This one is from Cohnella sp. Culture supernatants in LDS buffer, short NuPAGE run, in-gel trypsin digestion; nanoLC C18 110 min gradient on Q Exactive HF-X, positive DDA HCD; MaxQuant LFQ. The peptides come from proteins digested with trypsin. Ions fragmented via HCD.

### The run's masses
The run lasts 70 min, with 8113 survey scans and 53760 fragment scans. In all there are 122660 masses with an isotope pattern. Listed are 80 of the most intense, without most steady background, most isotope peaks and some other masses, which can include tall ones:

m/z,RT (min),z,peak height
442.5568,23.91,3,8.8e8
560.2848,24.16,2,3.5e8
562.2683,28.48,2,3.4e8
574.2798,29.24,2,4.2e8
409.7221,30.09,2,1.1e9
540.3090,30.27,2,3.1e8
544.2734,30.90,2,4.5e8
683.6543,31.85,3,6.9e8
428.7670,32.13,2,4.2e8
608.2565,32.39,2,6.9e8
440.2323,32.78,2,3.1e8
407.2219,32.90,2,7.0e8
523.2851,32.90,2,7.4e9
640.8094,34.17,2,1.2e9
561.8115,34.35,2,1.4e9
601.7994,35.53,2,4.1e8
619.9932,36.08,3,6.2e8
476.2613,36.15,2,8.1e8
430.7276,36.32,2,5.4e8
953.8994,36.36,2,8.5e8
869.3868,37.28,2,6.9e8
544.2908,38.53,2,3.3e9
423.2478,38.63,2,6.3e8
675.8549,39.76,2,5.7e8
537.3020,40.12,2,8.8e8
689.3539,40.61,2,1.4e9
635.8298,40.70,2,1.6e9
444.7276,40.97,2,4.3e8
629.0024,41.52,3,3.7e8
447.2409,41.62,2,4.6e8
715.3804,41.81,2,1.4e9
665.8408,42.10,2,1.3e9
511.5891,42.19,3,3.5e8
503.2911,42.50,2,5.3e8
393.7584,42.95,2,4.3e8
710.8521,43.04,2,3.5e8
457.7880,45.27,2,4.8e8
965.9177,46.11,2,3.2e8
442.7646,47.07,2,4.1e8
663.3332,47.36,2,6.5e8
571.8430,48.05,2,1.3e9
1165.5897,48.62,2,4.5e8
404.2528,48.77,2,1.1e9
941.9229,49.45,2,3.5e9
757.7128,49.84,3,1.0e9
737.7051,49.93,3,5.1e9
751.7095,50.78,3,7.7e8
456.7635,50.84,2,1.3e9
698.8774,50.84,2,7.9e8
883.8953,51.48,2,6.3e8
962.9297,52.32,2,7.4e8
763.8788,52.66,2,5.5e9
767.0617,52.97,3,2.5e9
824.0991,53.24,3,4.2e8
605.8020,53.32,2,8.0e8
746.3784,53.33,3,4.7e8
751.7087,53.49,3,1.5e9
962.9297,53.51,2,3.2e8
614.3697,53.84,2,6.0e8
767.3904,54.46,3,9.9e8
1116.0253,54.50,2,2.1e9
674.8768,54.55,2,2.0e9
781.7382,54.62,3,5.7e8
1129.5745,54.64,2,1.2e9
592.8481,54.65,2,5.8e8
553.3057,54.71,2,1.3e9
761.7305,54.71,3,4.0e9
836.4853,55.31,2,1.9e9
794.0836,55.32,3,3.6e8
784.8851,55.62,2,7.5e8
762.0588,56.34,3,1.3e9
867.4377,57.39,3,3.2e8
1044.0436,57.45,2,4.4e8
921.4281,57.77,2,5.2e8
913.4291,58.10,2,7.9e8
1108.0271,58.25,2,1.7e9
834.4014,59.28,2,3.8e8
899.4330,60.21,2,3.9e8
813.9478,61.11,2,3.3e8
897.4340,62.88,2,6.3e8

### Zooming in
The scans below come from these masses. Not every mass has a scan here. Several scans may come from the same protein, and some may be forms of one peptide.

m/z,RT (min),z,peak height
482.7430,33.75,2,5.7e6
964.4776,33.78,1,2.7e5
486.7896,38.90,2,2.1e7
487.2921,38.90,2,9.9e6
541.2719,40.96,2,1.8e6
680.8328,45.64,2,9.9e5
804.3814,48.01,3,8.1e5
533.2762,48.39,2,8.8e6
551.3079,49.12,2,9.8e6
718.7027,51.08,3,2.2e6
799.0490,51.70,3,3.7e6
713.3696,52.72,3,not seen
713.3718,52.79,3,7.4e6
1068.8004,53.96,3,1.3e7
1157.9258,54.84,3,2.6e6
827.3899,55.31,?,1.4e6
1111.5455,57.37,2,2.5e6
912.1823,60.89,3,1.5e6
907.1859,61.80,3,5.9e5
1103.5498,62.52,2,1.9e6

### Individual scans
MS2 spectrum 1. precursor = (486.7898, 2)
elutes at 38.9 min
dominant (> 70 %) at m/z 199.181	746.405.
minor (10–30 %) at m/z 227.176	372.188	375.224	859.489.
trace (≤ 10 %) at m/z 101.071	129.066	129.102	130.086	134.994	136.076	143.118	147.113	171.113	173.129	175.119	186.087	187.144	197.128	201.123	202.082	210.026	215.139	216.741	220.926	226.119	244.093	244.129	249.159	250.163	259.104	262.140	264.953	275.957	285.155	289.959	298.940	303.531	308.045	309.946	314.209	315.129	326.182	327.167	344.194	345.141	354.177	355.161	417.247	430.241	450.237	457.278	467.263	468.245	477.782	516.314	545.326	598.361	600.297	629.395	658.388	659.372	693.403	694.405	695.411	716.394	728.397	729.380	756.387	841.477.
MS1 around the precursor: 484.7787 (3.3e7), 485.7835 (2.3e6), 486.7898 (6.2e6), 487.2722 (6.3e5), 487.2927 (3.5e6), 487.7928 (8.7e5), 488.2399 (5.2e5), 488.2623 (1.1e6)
Identified fragments: 147.11: y1 +K, 262.14: y2 +D, 375.22: y3 +I, 545.33: y5 +GI, 659.37: y6 +N, 746.41: y7 +S, 859.49: y8 +I, 227.18: b2 +II, 314.21: b3 +S, 598.36: b6 +NGI, 129.10: y1-H2O, 130.09: y1-NH3, 244.13: y2-H2O, 728.40: y7-H2O, 729.38: y7-NH3, 841.48: y8-H2O, 467.26: b5-H2O, 468.25: b5-NH3, 199.18: a2, 477.78: parent-H2O^2+, 143.12: GI-CO internal, 171.11: GI internal, 173.13: IS-CO internal, 201.12: IS internal, 202.08: SN internal, 259.10: SNG internal, 285.16: NGI internal, 372.19: ISNG internal
Top hit: IISNGIIDK
How sure: firm, 99%
Protein: DNA-directed RNA polymerase subunit beta (rpoB, A0ABT6T956, Cohnella hashimotonis)

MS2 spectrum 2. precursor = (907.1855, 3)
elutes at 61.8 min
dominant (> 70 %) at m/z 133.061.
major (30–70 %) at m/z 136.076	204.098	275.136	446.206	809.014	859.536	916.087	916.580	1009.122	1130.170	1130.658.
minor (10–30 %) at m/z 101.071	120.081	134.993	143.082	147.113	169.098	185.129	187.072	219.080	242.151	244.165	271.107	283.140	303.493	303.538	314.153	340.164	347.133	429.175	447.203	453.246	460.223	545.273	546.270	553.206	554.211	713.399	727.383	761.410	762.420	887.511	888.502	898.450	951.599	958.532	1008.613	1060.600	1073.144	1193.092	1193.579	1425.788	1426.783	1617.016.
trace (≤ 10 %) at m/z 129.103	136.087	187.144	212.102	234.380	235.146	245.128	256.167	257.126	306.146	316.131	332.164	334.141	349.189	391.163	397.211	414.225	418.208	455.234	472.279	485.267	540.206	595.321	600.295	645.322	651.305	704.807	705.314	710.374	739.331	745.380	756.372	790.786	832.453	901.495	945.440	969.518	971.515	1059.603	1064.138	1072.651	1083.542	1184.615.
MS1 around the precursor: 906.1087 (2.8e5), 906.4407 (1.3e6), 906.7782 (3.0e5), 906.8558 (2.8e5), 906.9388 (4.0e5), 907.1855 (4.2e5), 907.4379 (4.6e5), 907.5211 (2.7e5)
Identified fragments: 147.11: y1 +K, 1617.02: y15, 809.01: y15^2+, 859.54: y16^2+ +T, 916.09: y17^2+ +I, 951.60: y18^2+ +A, 1008.61: y19^2+ +N, 1072.65: y20^2+ +Q, 1130.17: y21^2+ +D, 219.08: b2 +MS, 332.16: b3 +I, 460.22: b4 +Q, 129.10: y1-H2O, 1064.14: y20-NH3^2+, 314.15: b3-H2O, 256.17: IAA internal, 429.18: DQNA internal, 101.07: immonium Q, 916.58: y17^2+ M+1, 1009.12: y19^2+ M+1, 1073.14: y20^2+ M+1
Top hit: MSIQDQNAITPQALINIRPVIAAIK via the M+1 peak
How sure: fair, 80%
Other contenders: MSIQDQN[Deamidated]AITPQALINIRPVIAAIK, speculative, 5%
Protein: DNA-directed RNA polymerase subunit beta (rpoB, A0ABT6T956, Cohnella hashimotonis)

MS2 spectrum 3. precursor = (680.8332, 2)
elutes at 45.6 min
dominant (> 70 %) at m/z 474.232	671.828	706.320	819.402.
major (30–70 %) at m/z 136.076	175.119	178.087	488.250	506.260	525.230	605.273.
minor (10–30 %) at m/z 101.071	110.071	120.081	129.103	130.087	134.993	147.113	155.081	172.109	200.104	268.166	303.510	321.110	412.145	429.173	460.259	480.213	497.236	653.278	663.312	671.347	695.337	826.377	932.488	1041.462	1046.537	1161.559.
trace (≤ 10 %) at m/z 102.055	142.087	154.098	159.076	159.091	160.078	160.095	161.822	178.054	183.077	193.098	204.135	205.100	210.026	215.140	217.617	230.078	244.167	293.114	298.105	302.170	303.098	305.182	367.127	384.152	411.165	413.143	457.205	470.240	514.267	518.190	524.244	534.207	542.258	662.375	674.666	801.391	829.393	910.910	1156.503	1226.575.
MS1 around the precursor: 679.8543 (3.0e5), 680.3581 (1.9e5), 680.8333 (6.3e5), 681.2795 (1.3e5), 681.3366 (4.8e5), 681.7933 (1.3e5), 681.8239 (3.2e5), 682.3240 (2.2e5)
Identified fragments: 175.12: y1 +R, 474.23: y4 +PSD, 605.27: y5 +M, 706.32: y6 +T, 819.40: y7 +L, 932.49: y8 +I, 1046.54: y9 +N, 1161.56: y10 +D, 200.10: b2 +QA, 429.17: b4 +DN, 542.26: b5 +I, 457.21: y4-NH3, 801.39: y7-H2O, 183.08: b2-NH3, 298.11: b3-NH3, 411.17: b4-H2O, 412.15: b4-NH3, 524.24: b5-H2O, 525.23: b5-NH3, 101.07: a1, 172.11: a2, 671.83: parent-H2O^2+, 215.14: LT internal, 230.08: DN internal
Top hit: QADNILTMPSDR
How sure: firm, 99%
Protein: DNA-directed RNA polymerase subunit beta (rpoB, A0ABT6T956, Cohnella hashimotonis)

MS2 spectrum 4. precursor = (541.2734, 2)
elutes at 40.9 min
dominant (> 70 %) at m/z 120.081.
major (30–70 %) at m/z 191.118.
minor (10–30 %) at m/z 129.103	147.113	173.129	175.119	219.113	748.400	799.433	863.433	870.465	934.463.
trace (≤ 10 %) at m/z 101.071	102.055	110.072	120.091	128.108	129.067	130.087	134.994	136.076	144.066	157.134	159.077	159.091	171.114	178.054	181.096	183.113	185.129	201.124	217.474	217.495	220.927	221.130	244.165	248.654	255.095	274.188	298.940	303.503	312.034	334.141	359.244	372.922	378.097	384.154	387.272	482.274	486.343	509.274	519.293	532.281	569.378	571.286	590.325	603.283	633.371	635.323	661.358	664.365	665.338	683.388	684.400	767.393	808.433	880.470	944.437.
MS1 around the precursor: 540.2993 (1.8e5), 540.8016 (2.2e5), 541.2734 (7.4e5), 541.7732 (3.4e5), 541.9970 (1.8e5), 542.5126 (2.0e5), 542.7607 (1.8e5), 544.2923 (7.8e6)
Identified fragments: 175.12: y1 +R, 274.19: y2 +V, 387.27: y3 +I, 486.34: y4 +V, 633.37: y5 +M[Oxidation], 748.40: y6 +D, 863.43: y7 +D, 934.46: y8 +A, 219.11: b2 +FA, 334.14: b3 +D, 569.38: y5-CH4SO, 799.43: y7-CH4SO, 870.47: y8-CH4SO, 191.12: a2, 509.27: parent-CH4SO^2+, 378.10: DDM[Oxidation] internal, 120.08: immonium F
Top hit: FADDM[Oxidation]VIVR
How sure: firm, 99%
Protein: DNA-directed RNA polymerase subunit beta (rpoB, A0ABT6T956, Cohnella hashimotonis)

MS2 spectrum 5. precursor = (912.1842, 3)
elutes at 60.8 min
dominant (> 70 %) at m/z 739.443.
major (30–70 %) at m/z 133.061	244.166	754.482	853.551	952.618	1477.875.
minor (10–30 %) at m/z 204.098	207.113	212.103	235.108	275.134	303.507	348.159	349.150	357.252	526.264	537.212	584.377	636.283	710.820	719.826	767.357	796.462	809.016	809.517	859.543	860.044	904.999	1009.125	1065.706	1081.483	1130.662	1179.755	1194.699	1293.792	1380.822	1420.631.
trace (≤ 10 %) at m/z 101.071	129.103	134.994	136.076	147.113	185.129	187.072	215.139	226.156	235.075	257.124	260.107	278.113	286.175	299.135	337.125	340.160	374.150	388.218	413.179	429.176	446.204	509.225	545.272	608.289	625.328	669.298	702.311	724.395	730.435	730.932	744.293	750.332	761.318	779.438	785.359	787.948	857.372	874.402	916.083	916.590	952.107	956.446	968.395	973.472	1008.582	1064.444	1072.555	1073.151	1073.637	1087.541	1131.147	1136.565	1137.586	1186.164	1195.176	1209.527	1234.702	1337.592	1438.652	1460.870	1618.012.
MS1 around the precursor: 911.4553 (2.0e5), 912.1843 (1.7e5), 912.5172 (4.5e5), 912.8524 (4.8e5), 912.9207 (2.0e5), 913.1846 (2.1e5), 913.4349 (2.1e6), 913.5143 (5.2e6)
Identified fragments: 147.11: y1 +K, 809.02: y15^2+, 859.54: y16^2+ +T, 916.08: y17^2+ +I, 796.46: y22^3+, 235.08: b2 +M[Oxidation]S, 348.16: b3 +I, 129.10: y1-H2O, 101.07: immonium Q, 809.52: y15^2+ M+1, 860.04: y16^2+ M+1, 916.59: y17^2+ M+1
Top hit: M[Oxidation]SIQDQNAITPQALINIRPVIAAIK
How sure: good, 90%
Protein: DNA-directed RNA polymerase subunit beta (rpoB, A0ABT6T956, Cohnella hashimotonis)

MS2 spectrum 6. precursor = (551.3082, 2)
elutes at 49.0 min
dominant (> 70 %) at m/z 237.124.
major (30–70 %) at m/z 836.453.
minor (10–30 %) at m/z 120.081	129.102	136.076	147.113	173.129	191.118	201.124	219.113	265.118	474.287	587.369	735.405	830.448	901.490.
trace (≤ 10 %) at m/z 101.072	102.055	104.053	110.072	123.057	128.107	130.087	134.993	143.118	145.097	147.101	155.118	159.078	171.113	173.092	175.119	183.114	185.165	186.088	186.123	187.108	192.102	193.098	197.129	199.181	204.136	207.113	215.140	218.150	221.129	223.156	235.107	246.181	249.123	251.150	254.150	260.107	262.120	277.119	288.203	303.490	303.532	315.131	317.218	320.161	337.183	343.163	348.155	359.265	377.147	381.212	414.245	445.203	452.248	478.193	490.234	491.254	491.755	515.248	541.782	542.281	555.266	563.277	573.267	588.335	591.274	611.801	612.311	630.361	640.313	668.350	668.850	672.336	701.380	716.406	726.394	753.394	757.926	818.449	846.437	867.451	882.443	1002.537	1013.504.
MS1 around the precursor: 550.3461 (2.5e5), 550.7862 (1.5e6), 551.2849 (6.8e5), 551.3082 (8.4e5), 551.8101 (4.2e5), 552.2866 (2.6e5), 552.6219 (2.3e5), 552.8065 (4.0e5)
Identified fragments: 175.12: y1 +R, 288.20: y2 +L, 474.29: y3 +W, 587.37: y4 +I, 716.41: y5 +E, 830.45: y6 +N, 901.49: y7 +A, 1002.54: y8 +T, 201.12: b2 +VT, 515.25: b5 +ANE, 183.11: b2-H2O, 254.15: b3-H2O, 173.13: a2, 102.06: immonium E
Top hit: VTANEIWLR
How sure: firm, 99%
Protein: DNA-directed RNA polymerase subunit beta (rpoB, A0ABT6T956, Cohnella hashimotonis)
Apparently also in the isolation window: AFEIGMAYAK/2 at m/z 550.78, with 147.11: y1, 218.15: y2, 219.11: b2, 348.16: b3, 381.21: y3, 452.25: y4, 640.31: y6, 753.39: y7, 882.44: y8

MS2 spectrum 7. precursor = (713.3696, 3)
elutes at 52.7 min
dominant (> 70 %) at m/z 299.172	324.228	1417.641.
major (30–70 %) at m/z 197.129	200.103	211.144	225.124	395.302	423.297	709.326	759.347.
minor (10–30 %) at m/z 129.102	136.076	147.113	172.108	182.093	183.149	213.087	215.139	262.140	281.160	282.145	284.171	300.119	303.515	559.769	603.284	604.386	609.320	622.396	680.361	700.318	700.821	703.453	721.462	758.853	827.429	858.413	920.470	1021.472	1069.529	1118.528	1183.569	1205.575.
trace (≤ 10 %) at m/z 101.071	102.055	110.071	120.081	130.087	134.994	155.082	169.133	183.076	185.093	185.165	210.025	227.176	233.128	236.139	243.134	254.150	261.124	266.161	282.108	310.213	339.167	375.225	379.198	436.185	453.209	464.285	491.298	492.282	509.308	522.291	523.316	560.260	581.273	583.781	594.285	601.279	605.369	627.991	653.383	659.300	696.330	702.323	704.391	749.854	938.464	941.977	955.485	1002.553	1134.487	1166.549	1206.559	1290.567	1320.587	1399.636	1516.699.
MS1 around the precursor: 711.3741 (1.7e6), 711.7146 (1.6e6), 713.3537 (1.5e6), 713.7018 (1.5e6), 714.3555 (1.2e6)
Identified fragments: 147.11: y1 +K, 284.17: y2 +H, 601.28: y5 +GME, 702.32: y6 +T, 759.35: y7 +G, 858.41: y8 +V, 1021.47: y9 +Y, 1118.53: y10 +P, 559.77: y10^2+, 1205.58: y11 +S, 603.28: y11^2+, 1320.59: y12 +D, 1417.64: y13 +P, 709.33: y13^2+, 1516.70: y14 +V, 758.85: y14^2+, 920.47: y17^2+ +PLL, 200.10: b2 +QA, 299.17: b3 +V, 509.31: b5 +PL, 622.40: b6 +L, 721.46: b7 +V, 129.10: y1-H2O, 130.09: y1-NH3, 266.16: y2-H2O, 594.29: y11-H2O^2+, 1399.64: y13-H2O, 700.32: y13-H2O^2+, 749.85: y14-H2O^2+, 182.09: b2-H2O, 183.08: b2-NH3, 281.16: b3-H2O, 282.15: b3-NH3, 379.20: b4-NH3, 491.30: b5-H2O, 492.28: b5-NH3, 604.39: b6-H2O, 605.37: b6-NH3, 703.45: b7-H2O, 1002.55: b10-H2O, 101.07: a1, 172.11: a2, 169.13: VP-CO internal, 183.15: PL-CO internal, 185.09: SP internal, 197.13: VP internal, 211.14: PL internal, 213.09: PD internal, 227.18: LL internal, 233.13: PY-CO internal, 261.12: PY internal, 282.11: PDS-H2O internal, 300.12: PDS internal, 310.21: VPL internal, 324.23: PLL internal, 423.30: VPLL internal, 659.30: PDSPYV internal, 102.06: immonium E, 110.07: immonium H, 136.08: immonium Y, 700.82: y13-H2O^2+ M+1
Top hit: QAVPLLVPDSPYVGTGMEHK
How sure: firm, 99%
Protein: DNA-directed RNA polymerase subunit beta (rpoB, A0ABT6T956, Cohnella hashimotonis)

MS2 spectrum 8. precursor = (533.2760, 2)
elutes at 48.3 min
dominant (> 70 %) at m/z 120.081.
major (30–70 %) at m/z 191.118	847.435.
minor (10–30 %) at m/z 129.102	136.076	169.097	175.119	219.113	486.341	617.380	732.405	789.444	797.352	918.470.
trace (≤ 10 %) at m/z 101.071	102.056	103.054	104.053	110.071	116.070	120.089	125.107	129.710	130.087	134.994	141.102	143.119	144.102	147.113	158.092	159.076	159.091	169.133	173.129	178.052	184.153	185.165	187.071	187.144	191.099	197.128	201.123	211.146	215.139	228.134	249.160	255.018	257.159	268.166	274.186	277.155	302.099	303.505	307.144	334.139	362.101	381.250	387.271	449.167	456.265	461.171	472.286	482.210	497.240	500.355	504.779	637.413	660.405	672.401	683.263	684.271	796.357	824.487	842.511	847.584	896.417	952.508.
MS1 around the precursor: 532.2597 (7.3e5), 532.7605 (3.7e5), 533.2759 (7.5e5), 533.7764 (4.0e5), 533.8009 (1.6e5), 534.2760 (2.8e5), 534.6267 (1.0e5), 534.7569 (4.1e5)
Against scan 4, this peptide measures about 15.99 Da lighter. Shared peaks include that scan's b2, b3, y1, y2, y3 and y4. Moved by the same mass: that scan's y5 to 617.38, y6 to 732.41, y7 to 847.44, y8 to 918.47.
Identified fragments: 175.12: y1 +R, 274.19: y2 +V, 387.27: y3 +I, 486.34: y4 +V, 617.38: y5 +M, 732.41: y6 +D, 847.44: y7 +D, 918.47: y8 +A, 219.11: b2 +FA, 334.14: b3 +D, 449.17: b4 +D, 158.09: y1-NH3, 257.16: y2-NH3, 191.12: a2, 159.08: AD-CO internal, 187.07: AD internal, 302.10: ADD internal, 362.10: DDM internal, 461.17: DDMV internal, 104.05: immonium M, 120.08: immonium F
Top hit: FADDMVIVR
How sure: firm, 99%
Protein: DNA-directed RNA polymerase subunit beta (rpoB, A0ABT6T956, Cohnella hashimotonis)

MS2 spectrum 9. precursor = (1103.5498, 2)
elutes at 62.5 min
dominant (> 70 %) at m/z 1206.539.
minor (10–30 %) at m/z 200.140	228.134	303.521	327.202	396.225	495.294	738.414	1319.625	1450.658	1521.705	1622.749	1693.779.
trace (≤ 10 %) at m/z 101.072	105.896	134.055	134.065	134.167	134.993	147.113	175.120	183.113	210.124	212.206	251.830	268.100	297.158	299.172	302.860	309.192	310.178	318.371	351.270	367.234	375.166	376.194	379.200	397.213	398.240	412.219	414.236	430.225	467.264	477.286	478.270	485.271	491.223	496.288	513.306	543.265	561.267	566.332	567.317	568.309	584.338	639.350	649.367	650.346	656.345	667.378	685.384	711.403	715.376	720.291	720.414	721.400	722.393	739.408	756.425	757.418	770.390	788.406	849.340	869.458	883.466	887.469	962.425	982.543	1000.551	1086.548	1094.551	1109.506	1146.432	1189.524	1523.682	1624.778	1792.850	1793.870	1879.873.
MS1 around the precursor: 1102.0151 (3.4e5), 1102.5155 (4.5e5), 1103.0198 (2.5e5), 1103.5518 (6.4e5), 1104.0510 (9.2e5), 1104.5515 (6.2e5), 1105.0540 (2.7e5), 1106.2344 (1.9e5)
Identified fragments: 175.12: y1 +R, 376.19: y3 +SN, 491.22: y4 +D, 720.29: y6 +ND, 849.34: y7 +E, 962.43: y8 +L, 1109.51: y9 +F, 1206.54: y10 +P, 1319.63: y11 +I, 1450.66: y12 +M, 1521.71: y13 +A, 1622.75: y14 +T, 1693.78: y15 +A, 1792.85: y16 +V, 1879.87: y17 +S, 228.13: b2 +QV, 327.20: b3 +V, 414.24: b4 +S, 513.31: b5 +V, 584.34: b6 +A, 685.38: b7 +T, 756.43: b8 +A, 887.47: b9 +M, 1000.55: b10 +I, 1189.52: y10-NH3, 210.12: b2-H2O, 309.19: b3-H2O, 310.18: b3-NH3, 396.23: b4-H2O, 397.21: b4-NH3, 495.29: b5-H2O, 566.33: b6-H2O, 567.32: b6-NH3, 667.38: b7-H2O, 738.41: b8-H2O, 739.41: b8-NH3, 869.46: b9-H2O, 982.54: b10-H2O, 101.07: a1, 200.14: a2, 1094.55: parent-H2O^2+
Top hit: QVVSVATAMIPFLENDDSNR
How sure: firm, 99%
Protein: DNA-directed RNA polymerase subunit beta (rpoB, A0ABT6T956, Cohnella hashimotonis)

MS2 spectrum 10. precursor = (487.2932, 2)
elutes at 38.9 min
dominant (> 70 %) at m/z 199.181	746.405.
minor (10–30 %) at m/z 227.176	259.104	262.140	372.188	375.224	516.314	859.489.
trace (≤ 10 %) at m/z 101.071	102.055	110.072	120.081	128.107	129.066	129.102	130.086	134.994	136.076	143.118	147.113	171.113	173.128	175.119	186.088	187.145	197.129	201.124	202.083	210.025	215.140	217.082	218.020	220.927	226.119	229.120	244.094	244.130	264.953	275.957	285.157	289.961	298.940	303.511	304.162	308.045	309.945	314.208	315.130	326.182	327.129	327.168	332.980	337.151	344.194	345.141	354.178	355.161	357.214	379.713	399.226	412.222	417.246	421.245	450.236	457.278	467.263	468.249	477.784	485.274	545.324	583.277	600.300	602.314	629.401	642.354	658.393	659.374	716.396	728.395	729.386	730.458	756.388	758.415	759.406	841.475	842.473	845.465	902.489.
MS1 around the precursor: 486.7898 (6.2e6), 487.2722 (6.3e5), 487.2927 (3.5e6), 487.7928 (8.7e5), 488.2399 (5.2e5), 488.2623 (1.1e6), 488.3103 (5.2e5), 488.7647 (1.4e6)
Identified fragments: 147.11: y1 +K, 262.14: y2 +D, 375.22: y3 +I, 545.32: y5 +GI, 659.37: y6 +N, 746.41: y7 +S, 859.49: y8 +I, 227.18: b2 +II, 314.21: b3 +S, 485.27: b5 +NG, 129.10: y1-H2O, 130.09: y1-NH3, 244.13: y2-H2O, 357.21: y3-H2O, 728.40: y7-H2O, 841.48: y8-H2O, 421.25: y8-H2O^2+, 467.26: b5-H2O, 468.25: b5-NH3, 199.18: a2, 457.28: a5, 477.78: parent-H2O^2+, 143.12: GI-CO internal, 171.11: GI internal, 173.13: IS-CO internal, 201.12: IS internal, 202.08: SN internal, 229.12: ID internal, 259.10: SNG internal, 285.16: NGI internal, 372.19: ISNG internal, 399.23: GIID internal, 842.47: y8-H2O M+1
Top hit: IISNGIIDK via the M+1 peak
How sure: firm, 99%
Protein: DNA-directed RNA polymerase subunit beta (rpoB, A0ABT6T956, Cohnella hashimotonis)

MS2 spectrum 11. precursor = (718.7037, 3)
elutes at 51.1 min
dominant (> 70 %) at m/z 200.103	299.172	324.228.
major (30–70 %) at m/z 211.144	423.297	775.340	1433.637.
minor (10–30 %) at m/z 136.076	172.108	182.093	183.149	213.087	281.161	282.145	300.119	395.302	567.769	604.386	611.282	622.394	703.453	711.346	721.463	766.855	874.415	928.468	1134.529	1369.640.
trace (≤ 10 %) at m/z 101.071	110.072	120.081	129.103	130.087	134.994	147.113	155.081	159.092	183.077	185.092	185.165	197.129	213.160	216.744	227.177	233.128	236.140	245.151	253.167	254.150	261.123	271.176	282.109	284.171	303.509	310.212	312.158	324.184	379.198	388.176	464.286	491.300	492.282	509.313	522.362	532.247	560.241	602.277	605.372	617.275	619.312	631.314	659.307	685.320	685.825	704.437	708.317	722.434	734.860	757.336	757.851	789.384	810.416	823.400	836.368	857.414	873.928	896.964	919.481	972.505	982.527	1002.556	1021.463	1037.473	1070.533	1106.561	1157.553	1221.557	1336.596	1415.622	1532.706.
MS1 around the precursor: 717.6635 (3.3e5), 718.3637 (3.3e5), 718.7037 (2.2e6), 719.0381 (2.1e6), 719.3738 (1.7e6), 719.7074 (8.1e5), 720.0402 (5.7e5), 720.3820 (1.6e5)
Compared with scan 7, the neutral mass is about 16.00 Da heavier. The peaks in common include scan 7's b2, b3, b5, b6, b7, y1 and y2. Shifted by that mass: scan 7's y5 to 617.28, y7 to 775.34, y8 to 874.42, y9 to 1037.47, y10 to 1134.53.
Identified fragments: 147.11: y1 +K, 284.17: y2 +H, 617.28: y5 +GM[Oxidation]E, 775.34: y7 +GT, 388.18: y7^2+, 874.42: y8 +V, 1037.47: y9 +Y, 1134.53: y10 +P, 567.77: y10^2+, 1221.56: y11 +S, 611.28: y11^2+, 1336.60: y12 +D, 1433.64: y13 +P, 1532.71: y14 +V, 766.86: y14^2+, 823.40: y15^2+ +L, 928.47: y17^2+ +PL, 619.31: y17^3+, 200.10: b2 +QA, 299.17: b3 +V, 509.31: b5 +PL, 622.39: b6 +L, 721.46: b7 +V, 129.10: y1-H2O, 130.09: y1-NH3, 711.35: y7-CH4SO, 757.34: y7-H2O, 810.42: y8-CH4SO, 1070.53: y10-CH4SO, 1157.55: y11-CH4SO, 602.28: y11-H2O^2+, 1369.64: y13-CH4SO, 1415.62: y13-H2O, 708.32: y13-H2O^2+, 734.86: y14-CH4SO^2+, 757.85: y14-H2O^2+, 182.09: b2-H2O, 183.08: b2-NH3, 281.16: b3-H2O, 282.15: b3-NH3, 379.20: b4-NH3, 491.30: b5-H2O, 492.28: b5-NH3, 604.39: b6-H2O, 605.37: b6-NH3, 703.45: b7-H2O, 704.44: b7-NH3, 1002.56: b10-H2O, 101.07: a1, 172.11: a2, 271.18: a3, 183.15: PL-CO internal, 185.09: SP internal, 185.17: LV-CO internal, 197.13: VP internal, 211.14: PL internal, 213.09: PD internal, 213.16: LV internal, 227.18: LL internal, 233.13: PY-CO internal, 261.12: PY internal, 282.11: PDS-H2O internal, 300.12: PDS internal, 310.21: VPL internal, 312.16: VPD internal, 324.23: PLL internal, 423.30: VPLL internal, 659.31: PDSPYV internal, 110.07: immonium H, 136.08: immonium Y
Top hit: QAVPLLVPDSPYVGTGM[Oxidation]EHK
How sure: firm, 99%
Protein: DNA-directed RNA polymerase subunit beta (rpoB, A0ABT6T956, Cohnella hashimotonis)

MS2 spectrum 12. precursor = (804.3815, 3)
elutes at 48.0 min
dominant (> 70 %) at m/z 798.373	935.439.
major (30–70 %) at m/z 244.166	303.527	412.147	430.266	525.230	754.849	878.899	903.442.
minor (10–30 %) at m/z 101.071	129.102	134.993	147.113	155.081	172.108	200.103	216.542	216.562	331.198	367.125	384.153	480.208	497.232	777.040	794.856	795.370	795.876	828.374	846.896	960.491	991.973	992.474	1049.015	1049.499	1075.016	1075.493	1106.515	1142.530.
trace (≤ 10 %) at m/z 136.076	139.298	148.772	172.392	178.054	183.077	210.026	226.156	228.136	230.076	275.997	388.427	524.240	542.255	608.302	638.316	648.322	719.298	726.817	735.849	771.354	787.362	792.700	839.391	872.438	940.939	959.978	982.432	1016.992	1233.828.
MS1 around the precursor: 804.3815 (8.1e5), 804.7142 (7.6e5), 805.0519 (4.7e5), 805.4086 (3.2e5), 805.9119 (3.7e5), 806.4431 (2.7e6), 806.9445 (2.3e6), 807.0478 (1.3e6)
Identified fragments: 147.11: y1 +K, 244.17: y2 +P, 331.20: y3 +S, 430.27: y4 +V, 839.39: y7 +YMD, 754.85: y13^2+, 828.37: y14^2+ +M[Oxidation], 878.90: y15^2+ +T, 935.44: y16^2+ +L, 991.97: y17^2+ +I, 1049.02: y18^2+ +N, 1106.52: y19^2+ +D, 200.10: b2 +QA, 542.26: b5 +DNI, 129.10: y1-H2O, 226.16: y2-H2O, 846.90: y15-CH4SO^2+, 903.44: y16-CH4SO^2+, 959.98: y17-CH4SO^2+, 183.08: b2-NH3, 412.15: b4-NH3, 524.24: b5-H2O, 525.23: b5-NH3, 638.32: b6-NH3, 982.43: b17-H2O^2+, 1075.49: b19-H2O^2+, 101.07: a1, 172.11: a2, 798.37: parent-H2O^3+, 228.14: NI internal, 230.08: DN internal, 136.08: immonium Y, 992.47: y17^2+ M+1
Top hit: QADNILTM[Oxidation]PSDRVDYMDVSPK
How sure: firm, 99%
Protein: DNA-directed RNA polymerase subunit beta (rpoB, A0ABT6T956, Cohnella hashimotonis)

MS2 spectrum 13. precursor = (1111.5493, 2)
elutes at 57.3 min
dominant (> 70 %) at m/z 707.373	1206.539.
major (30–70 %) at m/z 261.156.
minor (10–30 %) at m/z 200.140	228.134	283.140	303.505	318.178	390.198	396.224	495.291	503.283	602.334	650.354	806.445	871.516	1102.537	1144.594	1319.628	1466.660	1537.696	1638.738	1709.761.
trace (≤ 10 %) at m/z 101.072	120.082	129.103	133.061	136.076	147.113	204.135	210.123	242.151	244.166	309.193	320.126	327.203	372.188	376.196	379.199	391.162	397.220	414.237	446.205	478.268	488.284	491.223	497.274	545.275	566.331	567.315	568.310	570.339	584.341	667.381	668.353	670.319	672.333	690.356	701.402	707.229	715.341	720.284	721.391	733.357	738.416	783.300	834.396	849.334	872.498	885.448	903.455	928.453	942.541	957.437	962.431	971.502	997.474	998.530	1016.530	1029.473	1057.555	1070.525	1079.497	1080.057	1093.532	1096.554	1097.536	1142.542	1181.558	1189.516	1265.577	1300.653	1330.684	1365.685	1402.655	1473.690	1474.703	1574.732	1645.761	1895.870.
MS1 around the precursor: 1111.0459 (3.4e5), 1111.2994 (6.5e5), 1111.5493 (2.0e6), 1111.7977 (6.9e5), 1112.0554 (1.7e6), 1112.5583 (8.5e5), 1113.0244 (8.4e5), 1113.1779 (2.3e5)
Compared with scan 9, the neutral mass is about 16.00 Da heavier. Shared peaks include that scan's b6, y3, y4, y6, y7, y8, y10 and y11. Moved by the same mass: scan 9's b9 to 903.46, b10 to 1016.53, y12 to 1466.66, y13 to 1537.70, y14 to 1638.74.
Identified fragments: 376.20: y3 +SNR, 491.22: y4 +D, 720.28: y6 +ND, 849.33: y7 +E, 962.43: y8 +L, 1206.54: y10 +PF, 1319.63: y11 +I, 1466.66: y12 +M[Oxidation], 1537.70: y13 +A, 1638.74: y14 +T, 1709.76: y15 +A, 1895.87: y17 +SV, 228.13: b2 +QV, 327.20: b3 +V, 414.24: b4 +S, 584.34: b6 +VA, 903.46: b9 +TAM[Oxidation], 1016.53: b10 +I, 1189.52: y10-NH3, 1402.66: y12-CH4SO, 1473.69: y13-CH4SO, 210.12: b2-H2O, 309.19: b3-H2O, 396.22: b4-H2O, 495.29: b5-H2O, 566.33: b6-H2O, 567.32: b6-NH3, 667.38: b7-H2O, 668.35: b7-NH3, 738.42: b8-H2O, 885.45: b9-H2O, 998.53: b10-H2O, 1096.55: b11-NH3, 101.07: a1, 200.14: a2, 1102.54: parent-H2O^2+, 320.13: TAM[Oxidation] internal, 391.16: ATAM[Oxidation] internal, 120.08: immonium F, 1474.70: y13-CH4SO M+1
Top hit: QVVSVATAM[Oxidation]IPFLENDDSNR
How sure: firm, 99%
Protein: DNA-directed RNA polymerase subunit beta (rpoB, A0ABT6T956, Cohnella hashimotonis)

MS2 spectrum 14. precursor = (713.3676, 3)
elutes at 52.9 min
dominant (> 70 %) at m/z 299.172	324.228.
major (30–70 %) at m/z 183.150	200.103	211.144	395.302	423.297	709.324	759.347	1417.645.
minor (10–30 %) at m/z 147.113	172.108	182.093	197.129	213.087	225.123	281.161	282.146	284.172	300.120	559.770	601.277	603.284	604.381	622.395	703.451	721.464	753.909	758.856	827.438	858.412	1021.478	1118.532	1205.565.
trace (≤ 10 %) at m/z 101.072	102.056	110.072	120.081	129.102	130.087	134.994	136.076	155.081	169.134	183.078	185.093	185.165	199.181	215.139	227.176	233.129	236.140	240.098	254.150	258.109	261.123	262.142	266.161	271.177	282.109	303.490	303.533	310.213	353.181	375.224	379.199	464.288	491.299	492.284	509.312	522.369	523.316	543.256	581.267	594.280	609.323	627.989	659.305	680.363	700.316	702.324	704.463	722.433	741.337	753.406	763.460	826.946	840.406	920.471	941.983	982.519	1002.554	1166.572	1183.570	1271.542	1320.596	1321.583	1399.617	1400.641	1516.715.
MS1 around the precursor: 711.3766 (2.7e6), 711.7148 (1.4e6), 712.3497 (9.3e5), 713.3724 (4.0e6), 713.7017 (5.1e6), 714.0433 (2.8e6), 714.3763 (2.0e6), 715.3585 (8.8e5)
Same precursor as scan 7 and at about the same time. Shared peaks include that scan's y11, y11^2+, y12, y13, y13^2+, y14, y14^2+ and y17^2+.
Identified fragments: 147.11: y1 +K, 284.17: y2 +H, 601.28: y5 +GME, 702.32: y6 +T, 759.35: y7 +G, 858.41: y8 +V, 1021.48: y9 +Y, 1118.53: y10 +P, 559.77: y10^2+, 1205.57: y11 +S, 603.28: y11^2+, 1320.60: y12 +D, 1417.65: y13 +P, 709.32: y13^2+, 1516.72: y14 +V, 758.86: y14^2+, 920.47: y17^2+ +PLL, 200.10: b2 +QA, 299.17: b3 +V, 509.31: b5 +PL, 622.40: b6 +L, 721.46: b7 +V, 129.10: y1-H2O, 130.09: y1-NH3, 266.16: y2-H2O, 741.34: y7-H2O, 840.41: y8-H2O, 594.28: y11-H2O^2+, 700.32: y13-H2O^2+, 182.09: b2-H2O, 183.08: b2-NH3, 281.16: b3-H2O, 282.15: b3-NH3, 379.20: b4-NH3, 491.30: b5-H2O, 492.28: b5-NH3, 604.38: b6-H2O, 703.45: b7-H2O, 1002.55: b10-H2O, 101.07: a1, 172.11: a2, 271.18: a3, 169.13: VP-CO internal, 183.15: PL-CO internal, 185.09: SP internal, 197.13: VP internal, 199.18: LL-CO internal, 211.14: PL internal, 213.09: PD internal, 227.18: LL internal, 233.13: PY-CO internal, 261.12: PY internal, 282.11: PDS-H2O internal, 300.12: PDS internal, 310.21: VPL internal, 324.23: PLL internal, 423.30: VPLL internal, 659.31: PDSPYV internal, 102.06: immonium E, 110.07: immonium H, 136.08: immonium Y
Top hit: QAVPLLVPDSPYVGTGMEHK
How sure: firm, 99%
Protein: DNA-directed RNA polymerase subunit beta (rpoB, A0ABT6T956, Cohnella hashimotonis)

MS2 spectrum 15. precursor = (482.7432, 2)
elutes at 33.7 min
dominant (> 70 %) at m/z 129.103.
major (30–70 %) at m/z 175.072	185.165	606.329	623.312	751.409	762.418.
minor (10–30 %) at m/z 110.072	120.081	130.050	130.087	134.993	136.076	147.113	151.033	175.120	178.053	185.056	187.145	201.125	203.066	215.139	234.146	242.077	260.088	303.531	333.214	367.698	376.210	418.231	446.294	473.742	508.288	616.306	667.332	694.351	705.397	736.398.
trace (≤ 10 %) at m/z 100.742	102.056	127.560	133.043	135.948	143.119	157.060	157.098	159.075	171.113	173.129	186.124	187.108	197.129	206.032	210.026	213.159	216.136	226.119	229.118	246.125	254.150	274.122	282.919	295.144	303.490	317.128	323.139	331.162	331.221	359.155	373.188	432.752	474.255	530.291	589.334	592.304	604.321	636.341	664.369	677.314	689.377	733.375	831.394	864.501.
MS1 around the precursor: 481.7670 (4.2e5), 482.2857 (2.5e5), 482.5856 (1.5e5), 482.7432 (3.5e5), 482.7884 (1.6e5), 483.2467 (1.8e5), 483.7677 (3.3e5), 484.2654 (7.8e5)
Identified fragments: 147.11: y1 +K, 234.15: y2 +S, 333.21: y3 +V, 446.29: y4 +I, 606.33: y5 +C[Carbamidomethyl], 705.40: y6 +V, 762.42: y7 +G, 203.07: b2 +DS, 260.09: b3 +G, 359.16: b4 +V, 129.10: y1-H2O, 130.09: y1-NH3, 216.14: y2-H2O, 215.14: y4-NH3^2+, 185.06: b2-H2O, 242.08: b3-H2O, 175.07: a2, 331.16: a4, 317.13: GVC[Carbamidomethyl] internal, 373.19: VC[Carbamidomethyl]I internal, 133.04: immonium C(cam)
Top hit: DSGVC[Carbamidomethyl]IVSK
How sure: firm, 99%
Protein: DNA-directed RNA polymerase subunit beta (rpoB, A0ABT6T956, Cohnella hashimotonis)

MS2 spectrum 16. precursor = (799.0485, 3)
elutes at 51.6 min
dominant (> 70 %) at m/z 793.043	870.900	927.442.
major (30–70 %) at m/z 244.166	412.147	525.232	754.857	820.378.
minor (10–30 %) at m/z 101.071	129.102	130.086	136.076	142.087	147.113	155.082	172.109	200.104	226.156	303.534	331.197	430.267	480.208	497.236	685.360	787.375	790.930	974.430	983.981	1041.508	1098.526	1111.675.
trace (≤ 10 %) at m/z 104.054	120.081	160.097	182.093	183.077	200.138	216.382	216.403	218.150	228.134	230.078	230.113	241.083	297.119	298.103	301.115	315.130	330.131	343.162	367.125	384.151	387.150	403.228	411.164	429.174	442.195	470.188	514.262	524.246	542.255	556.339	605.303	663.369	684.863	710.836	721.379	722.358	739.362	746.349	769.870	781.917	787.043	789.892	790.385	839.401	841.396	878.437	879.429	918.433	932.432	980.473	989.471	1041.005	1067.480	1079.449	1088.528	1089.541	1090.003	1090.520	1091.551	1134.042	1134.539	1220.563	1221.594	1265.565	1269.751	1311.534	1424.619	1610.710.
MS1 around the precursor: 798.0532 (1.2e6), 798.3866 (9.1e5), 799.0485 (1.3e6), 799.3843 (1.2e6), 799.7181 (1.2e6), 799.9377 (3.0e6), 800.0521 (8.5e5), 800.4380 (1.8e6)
Relative to scan 12, the neutral mass is about 16.00 Da lighter. Recurring here: that scan's b2, b5, y1, y2, y3, y4, y7 and y13^2+. Moved by the same mass, divided by the ion's charge: scan 12's y14^2+ to 820.38, y15^2+ to 870.90, y16^2+ to 927.44, y17^2+ to 983.98, y18^2+ to 1041.01.
Identified fragments: 147.11: y1 +K, 244.17: y2 +P, 331.20: y3 +S, 430.27: y4 +V, 839.40: y7 +YMD, 605.30: y10^2+ +RVD, 754.86: y13^2+ +PSD, 820.38: y14^2+ +M, 870.90: y15^2+ +T, 927.44: y16^2+ +L, 983.98: y17^2+ +I, 1041.01: y18^2+ +N, 1098.53: y19^2+ +D, 1134.04: y20^2+ +A, 200.10: b2 +QA, 315.13: b3 +D, 429.17: b4 +N, 542.26: b5 +I, 129.10: y1-H2O, 130.09: y1-NH3, 226.16: y2-H2O, 746.35: y13-NH3^2+, 918.43: y16-H2O^2+, 1090.00: y19-NH3^2+, 182.09: b2-H2O, 183.08: b2-NH3, 297.12: b3-H2O, 298.10: b3-NH3, 411.16: b4-H2O, 412.15: b4-NH3, 524.25: b5-H2O, 525.23: b5-NH3, 739.36: b7-NH3, 769.87: b14-H2O^2+, 974.43: b17-H2O^2+, 1067.48: b19-H2O^2+, 101.07: a1, 172.11: a2, 514.26: a5, 793.04: parent-H2O^3+, 200.14: NI-CO internal, 228.13: NI internal, 230.08: DN internal, 301.12: ADN internal, 343.16: DNI internal, 104.05: immonium M, 136.08: immonium Y, 1041.51: y18^2+ M+1, 1134.54: y20^2+ M+1
Top hit: QADNILTMPSDRVDYMDVSPK
How sure: firm, 99%
Protein: DNA-directed RNA polymerase subunit beta (rpoB, A0ABT6T956, Cohnella hashimotonis)

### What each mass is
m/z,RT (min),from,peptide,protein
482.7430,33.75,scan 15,DSGVC[Carbamidomethyl]IVSK,rpoB
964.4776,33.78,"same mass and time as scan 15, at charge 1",DSGVC[Carbamidomethyl]IVSK,rpoB
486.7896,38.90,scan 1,IISNGIIDK,rpoB
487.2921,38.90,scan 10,IISNGIIDK via the M+1 peak,rpoB
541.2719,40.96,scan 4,FADDM[Oxidation]VIVR,rpoB
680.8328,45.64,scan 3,QADNILTMPSDR,rpoB
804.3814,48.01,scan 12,QADNILTM[Oxidation]PSDRVDYMDVSPK,rpoB
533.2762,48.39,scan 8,FADDMVIVR,rpoB
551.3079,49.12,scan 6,VTANEIWLR,rpoB
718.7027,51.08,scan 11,QAVPLLVPDSPYVGTGM[Oxidation]EHK,rpoB
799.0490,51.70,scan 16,QADNILTMPSDRVDYMDVSPK,rpoB
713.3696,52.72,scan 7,QAVPLLVPDSPYVGTGMEHK,rpoB
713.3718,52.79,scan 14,QAVPLLVPDSPYVGTGMEHK,rpoB
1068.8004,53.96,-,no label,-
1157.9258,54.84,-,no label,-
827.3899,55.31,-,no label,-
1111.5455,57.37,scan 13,QVVSVATAM[Oxidation]IPFLENDDSNR,rpoB
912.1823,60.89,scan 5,M[Oxidation]SIQDQNAITPQALINIRPVIAAIK,rpoB
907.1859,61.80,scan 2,MSIQDQNAITPQALINIRPVIAAIK via the M+1 peak (uncertain),rpoB
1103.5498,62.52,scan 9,QVVSVATAMIPFLENDDSNR,rpoB

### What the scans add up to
- Scans 1, 2, 3, 4, 5, 6, 7, 8, 9, 10, 11, 12, 13, 14, 15 and 16: 9 peptides of DNA-directed RNA polymerase subunit beta (rpoB, A0ABT6T956, Cohnella hashimotonis). These scans cover residues 360-368, 432-456, 584-592, 596-636, 646-665, 669-677 and 685-693 of its 1180 residues.